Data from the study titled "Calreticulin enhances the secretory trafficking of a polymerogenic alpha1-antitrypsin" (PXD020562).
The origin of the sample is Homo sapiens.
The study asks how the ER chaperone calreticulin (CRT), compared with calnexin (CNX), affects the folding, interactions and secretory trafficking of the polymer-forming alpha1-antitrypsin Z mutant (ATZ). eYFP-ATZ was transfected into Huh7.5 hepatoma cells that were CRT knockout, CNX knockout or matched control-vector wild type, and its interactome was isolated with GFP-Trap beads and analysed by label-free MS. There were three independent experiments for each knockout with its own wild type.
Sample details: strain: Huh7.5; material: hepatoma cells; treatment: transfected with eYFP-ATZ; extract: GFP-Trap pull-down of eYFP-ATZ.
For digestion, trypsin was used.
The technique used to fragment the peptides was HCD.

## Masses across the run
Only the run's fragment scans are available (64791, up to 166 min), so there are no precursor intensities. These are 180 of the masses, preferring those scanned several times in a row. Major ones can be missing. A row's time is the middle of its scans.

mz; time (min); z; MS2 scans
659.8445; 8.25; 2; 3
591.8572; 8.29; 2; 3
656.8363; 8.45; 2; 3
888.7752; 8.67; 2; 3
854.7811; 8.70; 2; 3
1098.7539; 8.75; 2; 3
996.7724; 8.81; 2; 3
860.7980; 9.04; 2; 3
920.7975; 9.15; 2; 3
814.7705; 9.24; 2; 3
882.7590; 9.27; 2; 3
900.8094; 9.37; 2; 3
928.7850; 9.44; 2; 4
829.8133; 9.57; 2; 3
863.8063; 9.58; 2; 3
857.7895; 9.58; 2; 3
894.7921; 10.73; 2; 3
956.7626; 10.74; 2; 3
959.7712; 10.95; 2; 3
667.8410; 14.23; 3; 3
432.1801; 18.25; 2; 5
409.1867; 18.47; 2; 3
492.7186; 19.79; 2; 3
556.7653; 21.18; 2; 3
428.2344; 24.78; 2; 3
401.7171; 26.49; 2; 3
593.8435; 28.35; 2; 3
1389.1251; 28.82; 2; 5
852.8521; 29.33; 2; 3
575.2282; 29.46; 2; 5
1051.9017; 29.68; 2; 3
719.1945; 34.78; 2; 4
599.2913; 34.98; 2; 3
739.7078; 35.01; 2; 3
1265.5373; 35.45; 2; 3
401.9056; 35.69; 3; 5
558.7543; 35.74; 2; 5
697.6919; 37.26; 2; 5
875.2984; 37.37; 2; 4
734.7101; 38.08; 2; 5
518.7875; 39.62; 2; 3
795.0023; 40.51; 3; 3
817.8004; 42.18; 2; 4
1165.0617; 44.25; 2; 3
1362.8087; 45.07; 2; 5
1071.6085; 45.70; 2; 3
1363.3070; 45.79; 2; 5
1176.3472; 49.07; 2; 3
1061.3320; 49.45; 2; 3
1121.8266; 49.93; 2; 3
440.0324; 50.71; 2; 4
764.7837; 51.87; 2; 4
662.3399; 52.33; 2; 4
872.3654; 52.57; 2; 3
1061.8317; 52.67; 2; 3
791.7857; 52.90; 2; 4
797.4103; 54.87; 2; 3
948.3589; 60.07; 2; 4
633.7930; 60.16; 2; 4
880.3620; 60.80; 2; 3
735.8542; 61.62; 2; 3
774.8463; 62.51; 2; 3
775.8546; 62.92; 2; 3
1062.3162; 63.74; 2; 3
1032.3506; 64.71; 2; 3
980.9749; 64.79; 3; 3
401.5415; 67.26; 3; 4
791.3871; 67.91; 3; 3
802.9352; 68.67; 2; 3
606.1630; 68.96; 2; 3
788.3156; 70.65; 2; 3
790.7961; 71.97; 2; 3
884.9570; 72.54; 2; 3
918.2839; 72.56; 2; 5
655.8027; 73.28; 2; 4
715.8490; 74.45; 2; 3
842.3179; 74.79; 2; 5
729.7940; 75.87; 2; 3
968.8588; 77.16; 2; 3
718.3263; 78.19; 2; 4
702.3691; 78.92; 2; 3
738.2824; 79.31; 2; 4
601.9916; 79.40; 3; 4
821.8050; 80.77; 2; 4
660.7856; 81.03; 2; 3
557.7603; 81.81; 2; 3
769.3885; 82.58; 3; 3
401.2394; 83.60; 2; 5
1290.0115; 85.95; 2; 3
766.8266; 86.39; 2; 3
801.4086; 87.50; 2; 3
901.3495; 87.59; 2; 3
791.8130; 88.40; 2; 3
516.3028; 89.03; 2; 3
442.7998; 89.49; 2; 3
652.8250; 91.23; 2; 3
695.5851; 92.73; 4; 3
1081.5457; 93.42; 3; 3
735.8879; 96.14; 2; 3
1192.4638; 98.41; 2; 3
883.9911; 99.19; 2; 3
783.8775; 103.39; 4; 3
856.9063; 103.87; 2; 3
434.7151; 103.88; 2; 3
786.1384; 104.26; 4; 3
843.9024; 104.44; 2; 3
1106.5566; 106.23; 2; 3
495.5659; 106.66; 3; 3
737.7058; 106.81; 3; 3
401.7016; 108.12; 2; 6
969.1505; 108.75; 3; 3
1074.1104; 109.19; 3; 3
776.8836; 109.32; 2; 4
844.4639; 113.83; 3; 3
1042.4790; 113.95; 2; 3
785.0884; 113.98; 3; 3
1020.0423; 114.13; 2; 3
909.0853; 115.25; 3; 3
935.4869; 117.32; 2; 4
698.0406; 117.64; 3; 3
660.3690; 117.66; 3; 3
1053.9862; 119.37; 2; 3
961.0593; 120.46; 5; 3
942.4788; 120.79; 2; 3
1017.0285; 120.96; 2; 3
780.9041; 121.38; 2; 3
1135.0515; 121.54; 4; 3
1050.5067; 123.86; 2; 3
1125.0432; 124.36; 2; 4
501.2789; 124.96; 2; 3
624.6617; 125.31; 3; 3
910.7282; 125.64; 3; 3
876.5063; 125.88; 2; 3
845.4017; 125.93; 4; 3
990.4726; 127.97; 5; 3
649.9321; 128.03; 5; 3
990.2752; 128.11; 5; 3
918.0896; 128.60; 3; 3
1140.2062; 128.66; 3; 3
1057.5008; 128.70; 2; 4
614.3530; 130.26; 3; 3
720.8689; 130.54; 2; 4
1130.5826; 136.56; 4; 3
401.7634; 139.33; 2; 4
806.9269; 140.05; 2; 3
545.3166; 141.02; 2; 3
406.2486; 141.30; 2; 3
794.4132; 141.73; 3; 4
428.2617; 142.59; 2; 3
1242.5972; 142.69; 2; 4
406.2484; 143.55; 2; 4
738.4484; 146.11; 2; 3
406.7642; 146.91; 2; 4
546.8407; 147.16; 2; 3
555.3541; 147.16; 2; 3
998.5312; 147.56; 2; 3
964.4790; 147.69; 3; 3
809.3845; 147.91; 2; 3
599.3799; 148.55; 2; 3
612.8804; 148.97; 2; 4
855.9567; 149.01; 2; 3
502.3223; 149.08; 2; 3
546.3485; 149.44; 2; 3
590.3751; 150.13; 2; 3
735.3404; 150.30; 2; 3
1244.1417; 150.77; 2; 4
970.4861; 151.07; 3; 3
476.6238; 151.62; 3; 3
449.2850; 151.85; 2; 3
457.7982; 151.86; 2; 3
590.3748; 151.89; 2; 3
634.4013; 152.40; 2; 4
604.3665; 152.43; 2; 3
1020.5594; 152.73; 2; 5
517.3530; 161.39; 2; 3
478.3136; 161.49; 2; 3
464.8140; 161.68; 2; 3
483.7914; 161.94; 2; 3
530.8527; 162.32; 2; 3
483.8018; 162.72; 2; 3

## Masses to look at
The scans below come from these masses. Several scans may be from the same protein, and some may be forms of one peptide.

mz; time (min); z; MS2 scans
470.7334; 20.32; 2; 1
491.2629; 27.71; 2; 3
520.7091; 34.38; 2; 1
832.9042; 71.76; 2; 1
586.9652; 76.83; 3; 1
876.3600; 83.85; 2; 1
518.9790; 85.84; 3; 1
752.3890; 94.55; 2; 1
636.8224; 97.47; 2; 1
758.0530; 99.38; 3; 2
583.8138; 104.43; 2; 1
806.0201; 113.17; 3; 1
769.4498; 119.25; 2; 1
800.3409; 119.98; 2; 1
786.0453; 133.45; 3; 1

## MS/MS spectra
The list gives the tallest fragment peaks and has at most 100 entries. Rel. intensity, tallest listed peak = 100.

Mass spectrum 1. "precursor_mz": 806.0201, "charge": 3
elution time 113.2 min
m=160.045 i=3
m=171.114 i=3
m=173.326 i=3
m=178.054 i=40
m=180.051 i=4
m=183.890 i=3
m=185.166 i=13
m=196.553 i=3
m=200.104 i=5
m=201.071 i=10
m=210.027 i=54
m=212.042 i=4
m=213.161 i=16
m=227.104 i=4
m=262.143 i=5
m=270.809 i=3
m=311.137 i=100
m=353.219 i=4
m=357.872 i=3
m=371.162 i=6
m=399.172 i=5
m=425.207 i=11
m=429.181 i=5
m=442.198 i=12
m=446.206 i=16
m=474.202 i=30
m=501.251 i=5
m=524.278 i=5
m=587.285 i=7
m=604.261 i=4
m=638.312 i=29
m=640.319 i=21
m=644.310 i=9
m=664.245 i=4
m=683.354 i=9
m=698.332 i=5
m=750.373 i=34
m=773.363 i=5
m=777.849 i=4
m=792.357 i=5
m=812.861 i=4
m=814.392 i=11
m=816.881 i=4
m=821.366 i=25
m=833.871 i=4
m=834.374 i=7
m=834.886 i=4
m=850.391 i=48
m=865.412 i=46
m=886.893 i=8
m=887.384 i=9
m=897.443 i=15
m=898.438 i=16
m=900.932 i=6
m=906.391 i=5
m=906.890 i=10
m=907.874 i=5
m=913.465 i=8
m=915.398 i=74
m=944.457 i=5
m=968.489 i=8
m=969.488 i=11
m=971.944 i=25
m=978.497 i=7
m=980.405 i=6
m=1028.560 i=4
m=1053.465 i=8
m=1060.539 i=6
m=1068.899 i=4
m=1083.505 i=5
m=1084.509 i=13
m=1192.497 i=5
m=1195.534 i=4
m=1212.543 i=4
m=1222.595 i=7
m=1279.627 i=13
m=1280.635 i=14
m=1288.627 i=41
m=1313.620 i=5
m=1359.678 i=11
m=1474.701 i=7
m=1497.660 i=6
Labelled peaks:
y3 +YRY: 501.251
y4 +H: 638.312
y6 +PD: 850.391
y7 +K: 978.497
y9 +PF: 1222.595
y10 +G: 1279.627
y10^2: 640.319
y12^2 +C(cam)D: 777.849
y13^2 +S: 821.366
y14^2 +M: 886.893
y15^2 +G: 915.398
y16^2 +L: 971.944
y17^2 +Y: 1053.465
b3 +(pyro)-QAQ: 311.137
b4 +Y: 474.202
b5 +L: 587.285
b6 +G: 644.310
y13-NH3^2: 812.861
y15-H2O^2: 906.391
y15-NH3^2: 906.890
a4: 446.206
int. LG: 171.114
int. AQ: 200.104
y10+i: 1280.635
Proposed peptide: (pyro)-QAQYLGMSC(cam)DGPFKPDHYRY - 99%
Protein: Adenosylhomocysteinase (AHCY, P23526)

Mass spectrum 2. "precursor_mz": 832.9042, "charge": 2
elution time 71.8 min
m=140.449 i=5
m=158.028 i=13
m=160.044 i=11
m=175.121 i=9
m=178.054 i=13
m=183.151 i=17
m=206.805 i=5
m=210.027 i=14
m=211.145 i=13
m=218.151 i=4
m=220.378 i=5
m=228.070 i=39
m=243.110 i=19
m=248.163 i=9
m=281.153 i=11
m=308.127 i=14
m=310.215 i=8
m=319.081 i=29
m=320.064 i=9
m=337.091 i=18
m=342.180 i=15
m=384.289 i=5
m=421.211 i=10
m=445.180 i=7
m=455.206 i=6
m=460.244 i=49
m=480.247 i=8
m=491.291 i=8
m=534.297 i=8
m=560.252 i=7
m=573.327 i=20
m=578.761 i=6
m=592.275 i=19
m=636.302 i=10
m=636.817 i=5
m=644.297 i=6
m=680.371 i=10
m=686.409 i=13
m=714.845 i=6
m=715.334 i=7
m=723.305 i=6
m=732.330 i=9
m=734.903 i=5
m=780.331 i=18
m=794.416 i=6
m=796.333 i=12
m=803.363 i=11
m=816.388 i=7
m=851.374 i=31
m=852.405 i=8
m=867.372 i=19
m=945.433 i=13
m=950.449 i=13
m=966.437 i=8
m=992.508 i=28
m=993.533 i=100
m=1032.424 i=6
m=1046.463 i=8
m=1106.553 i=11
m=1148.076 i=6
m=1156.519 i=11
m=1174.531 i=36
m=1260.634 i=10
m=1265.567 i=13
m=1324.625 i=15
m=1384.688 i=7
Labelled peaks:
y2 +VY: 281.153
y4 +PI: 491.291
b5: 644.297
b6 +A: 715.334
b7 +T: 816.388
b8 +E: 945.433
b9 +T: 1046.463
b10 +Q: 1174.531
b11^2 +P: 636.302
b12 +I: 1384.688
y11-H2O: 1260.634
b10-H2O: 1156.519
b10-H2O^2: 578.761
Proposed peptide: KEEEQATETQPIVY - 90%
Protein: Clathrin heavy chain 1 (CLTC, Q00610)

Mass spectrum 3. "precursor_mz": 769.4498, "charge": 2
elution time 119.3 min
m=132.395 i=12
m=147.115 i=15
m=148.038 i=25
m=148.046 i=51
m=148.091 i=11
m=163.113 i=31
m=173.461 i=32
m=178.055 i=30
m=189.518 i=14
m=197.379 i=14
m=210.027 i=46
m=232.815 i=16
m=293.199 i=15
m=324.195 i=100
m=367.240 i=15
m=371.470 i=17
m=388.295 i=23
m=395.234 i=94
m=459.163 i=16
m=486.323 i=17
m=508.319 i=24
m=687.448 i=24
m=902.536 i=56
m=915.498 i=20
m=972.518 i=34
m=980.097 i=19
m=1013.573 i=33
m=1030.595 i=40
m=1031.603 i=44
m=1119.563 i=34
Labelled peaks:
y1 +K: 147.115
y8: 1030.595
b3 +(pyro)-QLV: 324.195
b4 +A: 395.234
b5 +L: 508.319
y8-NH3: 1013.573
a4: 367.240
y8+i: 1031.603
Proposed peptide: (pyro)-QLVALLKDEERLK - 90%
Protein: Epsin-2 (EPN2, O95208)

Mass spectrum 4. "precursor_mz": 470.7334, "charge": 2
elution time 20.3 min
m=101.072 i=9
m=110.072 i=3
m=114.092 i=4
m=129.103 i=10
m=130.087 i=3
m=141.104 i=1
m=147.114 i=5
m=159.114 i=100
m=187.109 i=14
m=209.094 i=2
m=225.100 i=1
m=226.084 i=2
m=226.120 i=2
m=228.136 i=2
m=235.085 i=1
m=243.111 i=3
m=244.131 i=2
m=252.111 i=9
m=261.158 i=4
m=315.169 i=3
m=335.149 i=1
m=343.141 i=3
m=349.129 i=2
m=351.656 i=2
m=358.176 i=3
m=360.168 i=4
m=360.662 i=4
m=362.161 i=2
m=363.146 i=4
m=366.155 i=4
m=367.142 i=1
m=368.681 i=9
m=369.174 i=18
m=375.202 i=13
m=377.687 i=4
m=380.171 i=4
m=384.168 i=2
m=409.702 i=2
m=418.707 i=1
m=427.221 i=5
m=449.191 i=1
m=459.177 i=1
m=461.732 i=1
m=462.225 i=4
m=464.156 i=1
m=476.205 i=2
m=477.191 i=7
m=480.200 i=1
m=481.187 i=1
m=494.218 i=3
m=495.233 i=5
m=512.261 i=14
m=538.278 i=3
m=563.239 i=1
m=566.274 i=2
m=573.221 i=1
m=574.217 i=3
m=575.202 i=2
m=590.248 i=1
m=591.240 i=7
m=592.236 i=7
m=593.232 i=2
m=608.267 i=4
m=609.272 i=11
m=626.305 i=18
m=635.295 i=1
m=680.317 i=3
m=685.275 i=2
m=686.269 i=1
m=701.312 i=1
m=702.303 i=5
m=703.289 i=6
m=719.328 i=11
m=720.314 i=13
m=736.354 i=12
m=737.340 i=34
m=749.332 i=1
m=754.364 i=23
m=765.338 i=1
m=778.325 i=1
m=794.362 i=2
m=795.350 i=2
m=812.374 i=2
Labelled peaks:
y1 +K: 147.114
y2 +N: 261.158
y3 +N: 375.202
y4 +H: 512.261
y5 +N: 626.305
y6 +Q: 754.364
y6^2: 377.687
y7^2 +V: 427.221
b2 +SV: 187.109
b3 +Q: 315.169
b5 +NH: 566.274
b6 +N: 680.317
b7 +N: 794.362
y1-H2O: 129.103
y1-NH3: 130.087
y2-NH3: 244.131
y3-NH3: 358.176
y4-NH3: 495.233
y6-NH3: 737.340
y6-NH3^2: 369.174
y7-NH3^2: 418.707
a2: 159.114
a5: 538.278
prec-H2O^2: 461.732
prec-NH3^2: 462.225
int. VQ: 228.136
int. QN: 243.111
int. NH: 252.111
int. NHN: 366.155
int. QNH: 380.171
int. NHNN: 480.200
int. QNHN: 494.218
immonium Q: 101.072
immonium H: 110.072
Proposed peptide: SVQNHNNK - 99%
Protein: Clathrin heavy chain 1 (CLTC, Q00610)

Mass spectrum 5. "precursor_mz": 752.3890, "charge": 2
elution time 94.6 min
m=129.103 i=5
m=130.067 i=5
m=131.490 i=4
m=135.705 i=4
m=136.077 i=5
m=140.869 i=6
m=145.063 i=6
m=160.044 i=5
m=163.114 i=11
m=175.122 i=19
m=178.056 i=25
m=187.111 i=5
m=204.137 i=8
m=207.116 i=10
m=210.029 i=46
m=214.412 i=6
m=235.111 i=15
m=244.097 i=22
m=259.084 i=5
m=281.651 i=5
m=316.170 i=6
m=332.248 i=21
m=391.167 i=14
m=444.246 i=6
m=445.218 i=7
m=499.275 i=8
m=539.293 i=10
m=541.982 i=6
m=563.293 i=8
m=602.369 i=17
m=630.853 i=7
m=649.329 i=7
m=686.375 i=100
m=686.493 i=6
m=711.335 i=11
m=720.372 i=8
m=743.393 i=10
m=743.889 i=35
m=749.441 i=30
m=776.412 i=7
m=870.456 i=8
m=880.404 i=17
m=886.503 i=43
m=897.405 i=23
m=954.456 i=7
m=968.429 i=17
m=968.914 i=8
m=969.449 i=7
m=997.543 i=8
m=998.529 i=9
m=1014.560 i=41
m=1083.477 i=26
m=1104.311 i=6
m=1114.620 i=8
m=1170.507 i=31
Labelled peaks:
y1 +R: 175.122
y5: 602.369
y6 +F: 749.441
y7 +H: 886.503
y8 +Q: 1014.560
y10^2 +FV: 630.853
b2 +QD: 244.097
b3 +F: 391.167
y8-NH3: 997.543
y8-NH3^2: 499.275
prec-H2O^2: 743.393
prec-NH3^2: 743.889
Proposed peptide: QDFVQHFSQIVR - 99%
Protein: Farnesyl pyrophosphate synthase (FDPS, P14324)
Looks chimeric with: FSVSGEGEGDATYGK, charge 2, m/z 752.33; its peaks: y2 204.137, b2 235.111, y5 539.293, y9 897.405, y11 1083.477, y12 1170.507

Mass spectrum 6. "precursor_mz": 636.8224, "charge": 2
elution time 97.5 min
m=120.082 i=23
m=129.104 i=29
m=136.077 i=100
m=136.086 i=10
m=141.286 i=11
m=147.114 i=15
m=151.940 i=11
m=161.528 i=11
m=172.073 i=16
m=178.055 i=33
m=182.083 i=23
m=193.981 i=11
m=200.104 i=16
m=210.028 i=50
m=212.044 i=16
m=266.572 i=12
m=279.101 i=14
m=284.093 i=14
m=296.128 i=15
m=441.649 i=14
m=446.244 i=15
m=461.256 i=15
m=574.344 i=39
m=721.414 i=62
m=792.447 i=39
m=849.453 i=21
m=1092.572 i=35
Labelled peaks:
y1 +Y: 182.083
y2 +N: 296.128
b4: 461.256
b5 +L: 574.344
b6 +F: 721.414
b7 +A: 792.447
y2-NH3: 279.101
int. GN: 172.073
int. AQ: 200.104
int. FNAL: 446.244
immonium F: 120.082
immonium Y: 136.077
Proposed peptide: KFNALFAQGNY - 99%
Protein: Clathrin heavy chain 1 (CLTC, Q00610)

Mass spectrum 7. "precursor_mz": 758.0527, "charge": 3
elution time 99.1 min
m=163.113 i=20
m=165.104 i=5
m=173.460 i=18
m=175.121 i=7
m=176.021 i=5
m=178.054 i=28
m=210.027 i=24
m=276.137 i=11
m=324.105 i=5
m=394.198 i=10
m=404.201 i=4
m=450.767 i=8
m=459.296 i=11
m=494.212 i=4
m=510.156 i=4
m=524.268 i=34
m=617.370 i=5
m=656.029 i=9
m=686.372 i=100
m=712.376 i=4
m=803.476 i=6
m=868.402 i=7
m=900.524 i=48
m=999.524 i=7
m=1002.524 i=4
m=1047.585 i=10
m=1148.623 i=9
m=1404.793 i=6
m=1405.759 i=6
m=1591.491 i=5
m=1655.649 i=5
Labelled peaks:
y4: 459.296
y6 +SA: 617.370
y8 +SV: 803.476
y9 +P: 900.524
y9^2: 450.767
y10 +F: 1047.585
y11 +T: 1148.623
b2 +FQ: 276.137
b7: 868.402
int. YC(cam)VA: 494.212
Proposed peptide: FQYC(cam)VAVGAQTFPSVSAPSKK - 90%
Protein: Double-stranded RNA-specific adenosine deaminase (ADAR, P55265)

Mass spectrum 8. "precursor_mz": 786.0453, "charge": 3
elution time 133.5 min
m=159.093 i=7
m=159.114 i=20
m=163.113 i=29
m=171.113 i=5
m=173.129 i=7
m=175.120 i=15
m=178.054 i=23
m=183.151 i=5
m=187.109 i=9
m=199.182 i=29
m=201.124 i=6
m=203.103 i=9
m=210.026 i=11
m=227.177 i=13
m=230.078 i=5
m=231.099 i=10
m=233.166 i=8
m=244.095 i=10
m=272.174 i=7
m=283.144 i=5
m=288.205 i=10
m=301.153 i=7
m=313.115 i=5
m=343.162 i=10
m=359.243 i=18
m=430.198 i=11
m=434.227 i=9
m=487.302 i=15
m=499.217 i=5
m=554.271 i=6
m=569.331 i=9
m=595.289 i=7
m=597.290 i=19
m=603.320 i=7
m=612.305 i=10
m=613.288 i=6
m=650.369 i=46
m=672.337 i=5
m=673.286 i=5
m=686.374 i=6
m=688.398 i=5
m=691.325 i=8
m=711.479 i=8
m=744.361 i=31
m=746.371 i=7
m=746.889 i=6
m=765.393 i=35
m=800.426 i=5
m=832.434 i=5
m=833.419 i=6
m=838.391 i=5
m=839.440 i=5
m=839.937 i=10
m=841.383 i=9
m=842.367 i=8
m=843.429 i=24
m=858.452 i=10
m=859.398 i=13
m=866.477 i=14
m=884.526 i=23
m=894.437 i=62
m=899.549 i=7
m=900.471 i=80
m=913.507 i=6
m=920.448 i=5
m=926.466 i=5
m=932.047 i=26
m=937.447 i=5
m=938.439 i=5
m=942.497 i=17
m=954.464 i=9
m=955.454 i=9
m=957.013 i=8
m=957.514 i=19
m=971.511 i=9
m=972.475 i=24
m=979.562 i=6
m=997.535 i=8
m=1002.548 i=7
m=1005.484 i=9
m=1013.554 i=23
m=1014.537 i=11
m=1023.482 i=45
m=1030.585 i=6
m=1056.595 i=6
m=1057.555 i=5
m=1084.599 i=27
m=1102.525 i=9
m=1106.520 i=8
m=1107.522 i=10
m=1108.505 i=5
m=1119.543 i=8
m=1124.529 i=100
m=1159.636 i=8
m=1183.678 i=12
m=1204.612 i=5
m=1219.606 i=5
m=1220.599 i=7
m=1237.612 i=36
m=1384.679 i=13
Labelled peaks:
y1 +R: 175.120
y2 +L: 288.205
y3 +A: 359.243
y4 +Q: 487.302
y5 +Y: 650.369
y6 +D: 765.393
y7 +E: 894.437
y8 +E: 1023.482
y9 +T: 1124.529
y10 +I: 1237.612
y11 +F: 1384.679
b2 +SV: 187.109
b3 +N: 301.153
b4 +E: 430.198
b7 +SLN: 744.361
b9 +N(deam)L: 972.475
b10 +F: 1119.543
y9-H2O: 1106.520
y10-H2O: 1219.606
y10-NH3: 1220.599
b3-H2O: 283.144
b5-H2O: 499.217
b6-H2O: 612.305
b6-NH3: 613.288
b8-H2O: 841.383
b8-NH3: 842.367
b9-H2O: 954.464
b9-NH3: 955.454
b10-NH3: 1102.525
a2: 159.114
int. SL-CO: 173.129
int. SL: 201.124
int. TE-CO: 203.103
int. NN(deam): 230.078
int. TE: 231.099
int. NE: 244.095
int. VNE: 343.162
y9-H2O+i: 1107.522
Proposed peptide: SVNESLNN(deam)LFITEEDYQALR - 85% or SVNESLN(deam)NLFITEEDYQALR - 15%
Protein: Clathrin heavy chain 1 (CLTC, Q00610)

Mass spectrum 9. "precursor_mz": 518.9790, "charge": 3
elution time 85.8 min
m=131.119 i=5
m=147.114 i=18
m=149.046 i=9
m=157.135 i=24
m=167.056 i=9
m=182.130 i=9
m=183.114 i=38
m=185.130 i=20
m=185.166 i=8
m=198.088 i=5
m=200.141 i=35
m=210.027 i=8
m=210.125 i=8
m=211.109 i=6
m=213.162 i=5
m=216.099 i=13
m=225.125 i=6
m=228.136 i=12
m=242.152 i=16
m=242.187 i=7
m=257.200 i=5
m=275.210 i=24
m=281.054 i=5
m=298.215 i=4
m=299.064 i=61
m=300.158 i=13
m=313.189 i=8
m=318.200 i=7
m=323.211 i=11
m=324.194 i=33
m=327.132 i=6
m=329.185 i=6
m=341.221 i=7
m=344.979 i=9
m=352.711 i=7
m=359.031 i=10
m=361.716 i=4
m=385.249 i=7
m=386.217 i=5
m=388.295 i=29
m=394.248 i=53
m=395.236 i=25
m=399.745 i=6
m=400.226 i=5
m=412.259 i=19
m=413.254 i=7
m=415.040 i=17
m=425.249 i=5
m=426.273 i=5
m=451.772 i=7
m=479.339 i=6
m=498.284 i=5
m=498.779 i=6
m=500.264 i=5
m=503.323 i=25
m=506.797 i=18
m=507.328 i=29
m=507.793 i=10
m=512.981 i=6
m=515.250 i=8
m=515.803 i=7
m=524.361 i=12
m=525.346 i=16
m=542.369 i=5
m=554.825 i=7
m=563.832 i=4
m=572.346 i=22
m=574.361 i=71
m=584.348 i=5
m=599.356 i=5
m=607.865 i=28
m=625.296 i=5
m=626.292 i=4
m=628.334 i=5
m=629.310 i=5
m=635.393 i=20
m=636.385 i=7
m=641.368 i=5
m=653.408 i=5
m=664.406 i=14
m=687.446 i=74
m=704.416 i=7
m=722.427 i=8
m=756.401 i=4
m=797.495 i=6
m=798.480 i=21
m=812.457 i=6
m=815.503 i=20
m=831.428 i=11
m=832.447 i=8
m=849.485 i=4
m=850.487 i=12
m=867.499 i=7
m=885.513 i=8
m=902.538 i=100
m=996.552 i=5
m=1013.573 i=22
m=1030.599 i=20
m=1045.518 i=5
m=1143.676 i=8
Compared with scan 3, the neutral mass is about 17.03 Da heavier. Shared peaks include scan 3's y1 and y8. Shifted by that mass: that scan's b3 to 341.221, b4 to 412.259, b5 to 525.346.
Labelled peaks:
y1 +K: 147.114
y8: 1030.599
y8^2: 515.803
y9 +L: 1143.676
y9^2: 572.346
y10^2 +A: 607.865
b2 +QL: 242.152
b3 +V: 341.221
b4 +A: 412.259
b5 +L: 525.346
y2-H2O: 242.187
y3-NH3^2: 200.141
y5-NH3^2: 329.185
y8-NH3: 1013.573
y8-H2O^2: 506.797
y9-NH3^2: 563.832
y10-NH3^2: 599.356
b2-NH3: 225.125
b3-H2O: 323.211
b3-NH3: 324.194
b4-H2O: 394.248
b4-NH3: 395.236
b5-H2O: 507.328
prec-H2O^3: 512.981
int. ALL: 298.215
Proposed peptide: QLVALLKDEERLK - 90%
Protein: Epsin-2 (EPN2, O95208)

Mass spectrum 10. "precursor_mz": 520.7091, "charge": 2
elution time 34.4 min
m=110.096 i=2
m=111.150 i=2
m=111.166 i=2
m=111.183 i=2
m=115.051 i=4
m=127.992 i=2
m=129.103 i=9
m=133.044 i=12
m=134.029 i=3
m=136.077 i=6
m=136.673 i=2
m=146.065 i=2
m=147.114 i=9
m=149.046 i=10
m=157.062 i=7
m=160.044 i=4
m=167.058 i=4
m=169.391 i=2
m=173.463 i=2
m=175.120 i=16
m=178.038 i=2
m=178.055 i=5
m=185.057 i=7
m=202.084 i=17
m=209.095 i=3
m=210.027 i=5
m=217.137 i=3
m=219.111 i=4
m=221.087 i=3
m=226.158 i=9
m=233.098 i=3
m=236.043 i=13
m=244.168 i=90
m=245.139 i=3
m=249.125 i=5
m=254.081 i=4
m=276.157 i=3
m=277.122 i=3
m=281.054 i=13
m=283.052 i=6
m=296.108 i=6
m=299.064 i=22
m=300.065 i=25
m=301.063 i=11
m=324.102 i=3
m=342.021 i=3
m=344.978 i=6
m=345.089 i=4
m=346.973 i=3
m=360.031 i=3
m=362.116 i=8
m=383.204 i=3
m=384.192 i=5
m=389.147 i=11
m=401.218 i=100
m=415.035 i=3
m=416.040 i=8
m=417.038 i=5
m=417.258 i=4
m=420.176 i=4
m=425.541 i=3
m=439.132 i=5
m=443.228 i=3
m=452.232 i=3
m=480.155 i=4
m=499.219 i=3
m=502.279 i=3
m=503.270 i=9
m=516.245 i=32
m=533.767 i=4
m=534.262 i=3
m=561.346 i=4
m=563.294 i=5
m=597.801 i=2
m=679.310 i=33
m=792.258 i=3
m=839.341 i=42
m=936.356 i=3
Labelled peaks:
y1 +R: 175.120
y3 +PE: 401.218
y4 +D: 516.245
y5 +Y: 679.310
y6 +C(cam): 839.341
y6^2: 420.176
b2 +SN: 202.084
b3 +C(cam): 362.116
y3-H2O: 383.204
y3-NH3: 384.192
y4-NH3: 499.219
y7-NH3: 936.356
b2-NH3: 185.057
b3-NH3: 345.089
int. C(cam)Y-CO: 296.108
int. C(cam)Y: 324.102
int. C(cam)YD: 439.132
immonium C(cam): 133.044
immonium Y: 136.077
Proposed peptide: SNC(cam)YDPER - 99%
Protein: Clathrin heavy chain 1 (CLTC, Q00610)

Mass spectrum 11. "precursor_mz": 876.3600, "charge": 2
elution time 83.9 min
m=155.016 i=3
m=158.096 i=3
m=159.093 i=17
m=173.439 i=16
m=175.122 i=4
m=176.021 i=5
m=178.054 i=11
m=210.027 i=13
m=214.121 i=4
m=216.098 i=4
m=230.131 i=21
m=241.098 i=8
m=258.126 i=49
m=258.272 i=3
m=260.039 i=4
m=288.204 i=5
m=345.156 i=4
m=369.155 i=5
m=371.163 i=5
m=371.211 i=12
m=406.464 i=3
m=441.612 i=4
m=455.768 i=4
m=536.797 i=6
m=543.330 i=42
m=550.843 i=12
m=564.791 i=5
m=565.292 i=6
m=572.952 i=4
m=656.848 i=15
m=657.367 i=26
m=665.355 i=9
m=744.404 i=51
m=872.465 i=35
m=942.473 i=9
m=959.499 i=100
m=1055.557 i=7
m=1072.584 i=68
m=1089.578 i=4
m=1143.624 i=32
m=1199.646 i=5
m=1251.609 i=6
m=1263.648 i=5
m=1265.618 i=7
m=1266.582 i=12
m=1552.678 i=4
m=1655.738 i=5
Labelled peaks:
y6: 657.367
y7 +S: 744.404
y8 +Q: 872.465
y9 +S: 959.499
y9-NH3: 942.473
Proposed peptide: DDDSDDESQSSHTGKK isolated at M+1 - 30% or none of these - 70%
Protein: E3 UFM1-protein ligase 1 (UFL1, O94874), if the peptide is right

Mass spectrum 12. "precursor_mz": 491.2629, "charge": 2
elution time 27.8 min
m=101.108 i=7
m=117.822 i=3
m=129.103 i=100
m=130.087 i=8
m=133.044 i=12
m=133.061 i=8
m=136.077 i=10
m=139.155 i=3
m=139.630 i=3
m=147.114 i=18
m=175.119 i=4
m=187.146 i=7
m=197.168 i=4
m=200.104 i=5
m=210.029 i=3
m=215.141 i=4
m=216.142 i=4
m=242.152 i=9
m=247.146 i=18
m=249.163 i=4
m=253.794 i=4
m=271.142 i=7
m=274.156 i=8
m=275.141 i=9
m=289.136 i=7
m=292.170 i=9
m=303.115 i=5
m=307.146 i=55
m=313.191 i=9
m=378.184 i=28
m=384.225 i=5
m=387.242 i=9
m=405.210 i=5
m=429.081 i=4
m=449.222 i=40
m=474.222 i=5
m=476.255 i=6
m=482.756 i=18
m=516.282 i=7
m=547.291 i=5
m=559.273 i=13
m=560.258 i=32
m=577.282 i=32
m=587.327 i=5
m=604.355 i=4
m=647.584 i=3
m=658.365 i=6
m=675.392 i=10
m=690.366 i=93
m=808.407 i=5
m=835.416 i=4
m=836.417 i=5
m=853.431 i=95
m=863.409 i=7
Labelled peaks:
y1 +K: 147.114
y2 +C(cam): 307.146
y3 +A: 378.184
y4 +A: 449.222
y5 +Q: 577.282
y6 +I: 690.366
y7 +Y: 853.431
b2 +KY: 292.170
b5 +IQA: 604.355
b6 +A: 675.392
b7 +C(cam): 835.416
y1-H2O: 129.103
y1-NH3: 130.087
y2-H2O: 289.136
y5-NH3: 560.258
b2-H2O: 274.156
b2-NH3: 275.141
b3-H2O: 387.242
b4-NH3: 516.282
b5-NH3: 587.327
b6-NH3: 658.365
a1: 101.108
prec-NH3^2: 482.756
int. QA: 200.104
int. IQ: 242.152
int. QAA: 271.142
int. AAC(cam): 303.115
int. IQA: 313.191
int. IQAA: 384.225
int. YIQA: 476.255
immonium C(cam): 133.044
immonium Y: 136.077
Proposed peptide: KYIQAAC(cam)K - 99%
Protein: Clathrin heavy chain 1 (CLTC, Q00610) (or a close relative)

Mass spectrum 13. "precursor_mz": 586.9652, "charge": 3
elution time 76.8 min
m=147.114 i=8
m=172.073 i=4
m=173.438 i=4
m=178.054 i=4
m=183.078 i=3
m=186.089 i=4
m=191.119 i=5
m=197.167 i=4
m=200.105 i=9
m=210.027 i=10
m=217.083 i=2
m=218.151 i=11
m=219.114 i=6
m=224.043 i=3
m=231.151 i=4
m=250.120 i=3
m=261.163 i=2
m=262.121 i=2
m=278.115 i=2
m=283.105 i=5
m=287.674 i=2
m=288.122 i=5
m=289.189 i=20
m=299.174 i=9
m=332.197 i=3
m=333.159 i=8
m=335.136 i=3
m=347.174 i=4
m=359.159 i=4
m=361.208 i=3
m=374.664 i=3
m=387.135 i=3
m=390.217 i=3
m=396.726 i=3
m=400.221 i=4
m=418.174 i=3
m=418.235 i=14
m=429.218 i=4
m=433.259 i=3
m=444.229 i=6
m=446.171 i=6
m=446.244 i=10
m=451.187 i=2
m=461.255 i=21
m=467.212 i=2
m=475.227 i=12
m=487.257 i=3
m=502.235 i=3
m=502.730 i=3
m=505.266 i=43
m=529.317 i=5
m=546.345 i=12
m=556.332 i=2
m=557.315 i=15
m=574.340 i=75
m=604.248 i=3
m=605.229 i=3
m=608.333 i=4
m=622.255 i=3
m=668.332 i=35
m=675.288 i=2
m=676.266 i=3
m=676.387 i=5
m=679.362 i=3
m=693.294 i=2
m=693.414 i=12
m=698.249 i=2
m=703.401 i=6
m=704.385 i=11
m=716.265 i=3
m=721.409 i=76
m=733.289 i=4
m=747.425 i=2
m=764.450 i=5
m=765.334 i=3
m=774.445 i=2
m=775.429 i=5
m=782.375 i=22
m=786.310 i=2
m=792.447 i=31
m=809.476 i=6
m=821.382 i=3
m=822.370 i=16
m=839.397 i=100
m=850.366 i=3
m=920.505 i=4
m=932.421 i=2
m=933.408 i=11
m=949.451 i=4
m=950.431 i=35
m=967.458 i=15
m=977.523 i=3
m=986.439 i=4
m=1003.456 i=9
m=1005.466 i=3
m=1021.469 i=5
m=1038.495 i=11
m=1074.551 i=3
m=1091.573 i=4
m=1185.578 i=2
Compared with scan 6, the neutral mass is about 486.24 Da heavier. Shared peaks include scan 6's b4, b5, b6 and b7. Shifted by that mass: that scan's y1 to 668.332 (y6 here), y2 to 782.375 (y7 here).
Labelled peaks:
y1 +K: 147.114
y2 +A: 218.151
y3 +A: 289.189
y4 +E: 418.235
y5 +S: 505.266
y6 +Y: 668.332
y7 +N: 782.375
y8 +G: 839.397
y9 +Q: 967.458
y10 +A: 1038.495
b3 +KFN: 390.217
b4 +A: 461.255
b5 +L: 574.340
b5^2: 287.674
b6 +F: 721.409
b6^2: 361.208
b7 +A: 792.447
b7^2: 396.726
b8 +Q: 920.505
b9 +G: 977.523
b10 +N: 1091.573
y4-H2O: 400.221
y5-H2O: 487.257
y8-H2O: 821.382
y8-NH3: 822.370
y9-H2O: 949.451
y9-NH3: 950.431
y9-H2O^2: 475.227
y10-NH3: 1021.469
b4-NH3: 444.229
b5-H2O: 556.332
b5-NH3: 557.315
b6-H2O: 703.401
b6-NH3: 704.385
b10-NH3: 1074.551
a4: 433.259
a5: 546.345
a6: 693.414
a7: 764.450
int. GN: 172.073
int. NA: 186.089
int. FA-CO: 191.119
int. AQ: 200.105
int. SE: 217.083
int. FA: 219.114
int. NY-CO: 250.120
int. LF: 261.163
int. FN: 262.121
int. NY: 278.115
int. SEA: 288.122
int. NAL: 299.174
int. ALF: 332.197
int. FNA: 333.159
int. GNY: 335.136
int. FAQ: 347.174
int. SEAA: 359.159
int. FNAL: 446.244
int. YSEA: 451.187
Proposed peptide: KFNALFAQGNYSEAAK - 99%
Protein: Clathrin heavy chain 1 (CLTC, Q00610)

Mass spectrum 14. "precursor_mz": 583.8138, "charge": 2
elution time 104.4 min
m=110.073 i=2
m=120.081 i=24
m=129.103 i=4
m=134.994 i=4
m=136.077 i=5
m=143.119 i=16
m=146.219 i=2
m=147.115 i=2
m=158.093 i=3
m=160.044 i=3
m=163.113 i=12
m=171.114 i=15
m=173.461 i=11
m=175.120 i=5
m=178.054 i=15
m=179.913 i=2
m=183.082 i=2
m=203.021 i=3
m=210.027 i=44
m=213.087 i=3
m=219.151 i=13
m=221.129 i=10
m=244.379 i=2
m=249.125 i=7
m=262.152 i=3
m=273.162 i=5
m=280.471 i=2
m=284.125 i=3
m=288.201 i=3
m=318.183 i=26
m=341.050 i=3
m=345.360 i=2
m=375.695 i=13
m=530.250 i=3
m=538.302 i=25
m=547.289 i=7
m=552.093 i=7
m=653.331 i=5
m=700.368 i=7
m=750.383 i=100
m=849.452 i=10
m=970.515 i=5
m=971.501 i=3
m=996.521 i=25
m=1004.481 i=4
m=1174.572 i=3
Labelled peaks:
y1 +R: 175.120
y2 +S: 262.152
y4 +IY: 538.302
y5 +D: 653.331
y6 +P: 750.383
y6^2: 375.695
y7 +V: 849.452
y8 +F: 996.521
b2 +AV: 171.114
b3 +F: 318.183
y1-NH3: 158.093
a2: 143.119
int. PD: 213.087
immonium F: 120.081
immonium Y: 136.077
Proposed peptide: AVFVPDIYSR - 99%
Protein: E3 UFM1-protein ligase 1 (UFL1, O94874)

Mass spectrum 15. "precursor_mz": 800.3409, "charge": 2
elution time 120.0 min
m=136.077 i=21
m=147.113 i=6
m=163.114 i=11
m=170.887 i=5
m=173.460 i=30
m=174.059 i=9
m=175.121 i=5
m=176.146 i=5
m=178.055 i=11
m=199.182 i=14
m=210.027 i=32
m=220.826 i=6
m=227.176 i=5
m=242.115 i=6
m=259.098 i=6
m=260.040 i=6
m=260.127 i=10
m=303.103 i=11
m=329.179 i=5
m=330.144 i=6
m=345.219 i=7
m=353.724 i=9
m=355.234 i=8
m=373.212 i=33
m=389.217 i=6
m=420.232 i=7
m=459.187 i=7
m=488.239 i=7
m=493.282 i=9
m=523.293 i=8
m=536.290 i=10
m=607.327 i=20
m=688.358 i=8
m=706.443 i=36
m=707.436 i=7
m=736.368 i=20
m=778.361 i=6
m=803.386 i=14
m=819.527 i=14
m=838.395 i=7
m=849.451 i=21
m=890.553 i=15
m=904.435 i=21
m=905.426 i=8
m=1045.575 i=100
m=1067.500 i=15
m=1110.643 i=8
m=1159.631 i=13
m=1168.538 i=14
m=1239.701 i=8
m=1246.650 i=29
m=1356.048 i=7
Labelled peaks:
y1 +K: 147.113
y3 +PE: 373.212
y4 +D: 488.239
y6 +SL: 688.358
y7 +D: 803.386
y8 +T: 904.435
y9 +Y: 1067.500
y10 +T: 1168.538
b1 +(ac)-M: 174.059
b2 +E: 303.103
immonium Y: 136.077
Proposed peptide: (ac)-MEETYTDSLDPEK - 99%
Protein: Gametocyte-specific factor 1 (GTSF1, Q8WW33)
Looks chimeric with: LLQSNPVLEAFGNAK, charge 2, m/z 800.94; its peaks: b2 227.176, b3 355.234, y4 389.217, y5 536.290, y6 607.327, y7 736.368, y8 849.451, y10 1045.575, y12 1246.650

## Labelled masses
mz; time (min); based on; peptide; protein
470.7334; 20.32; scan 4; SVQNHNNK; CLTC
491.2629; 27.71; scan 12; KYIQAAC(cam)K; CLTC (or a close relative)
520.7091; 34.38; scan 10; SNC(cam)YDPER; CLTC
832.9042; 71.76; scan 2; KEEEQATETQPIVY; CLTC
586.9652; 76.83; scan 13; KFNALFAQGNYSEAAK; CLTC
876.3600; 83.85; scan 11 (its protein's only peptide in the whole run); DDDSDDESQSSHTGKK isolated at M+1 (only a guess); UFL1, if the peptide is right (rests on one peptide)
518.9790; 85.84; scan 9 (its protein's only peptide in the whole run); QLVALLKDEERLK; EPN2 (rests on one peptide)
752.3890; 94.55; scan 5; QDFVQHFSQIVR; FDPS
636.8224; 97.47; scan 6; KFNALFAQGNY; CLTC
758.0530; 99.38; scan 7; FQYC(cam)VAVGAQTFPSVSAPSKK; ADAR
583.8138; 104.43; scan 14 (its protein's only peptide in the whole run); AVFVPDIYSR; UFL1 (rests on one peptide)
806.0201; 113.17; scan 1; (pyro)-QAQYLGMSC(cam)DGPFKPDHYRY; AHCY
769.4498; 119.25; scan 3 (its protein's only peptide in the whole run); (pyro)-QLVALLKDEERLK; EPN2 (rests on one peptide)
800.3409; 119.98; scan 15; (ac)-MEETYTDSLDPEK; GTSF1
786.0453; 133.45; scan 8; SVNESLNN(deam)LFITEEDYQALR (site uncertain); CLTC

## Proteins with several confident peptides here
- Scans 2, 4, 6, 8, 10, 12 and 13: 7 peptides of Clathrin heavy chain 1 (CLTC, Q00610). These scans cover residues 367-382, 730-737, 751-758, 1454-1481 and 1621-1634 of its 1675 residues. 1 of the peptides could also come from a close relative.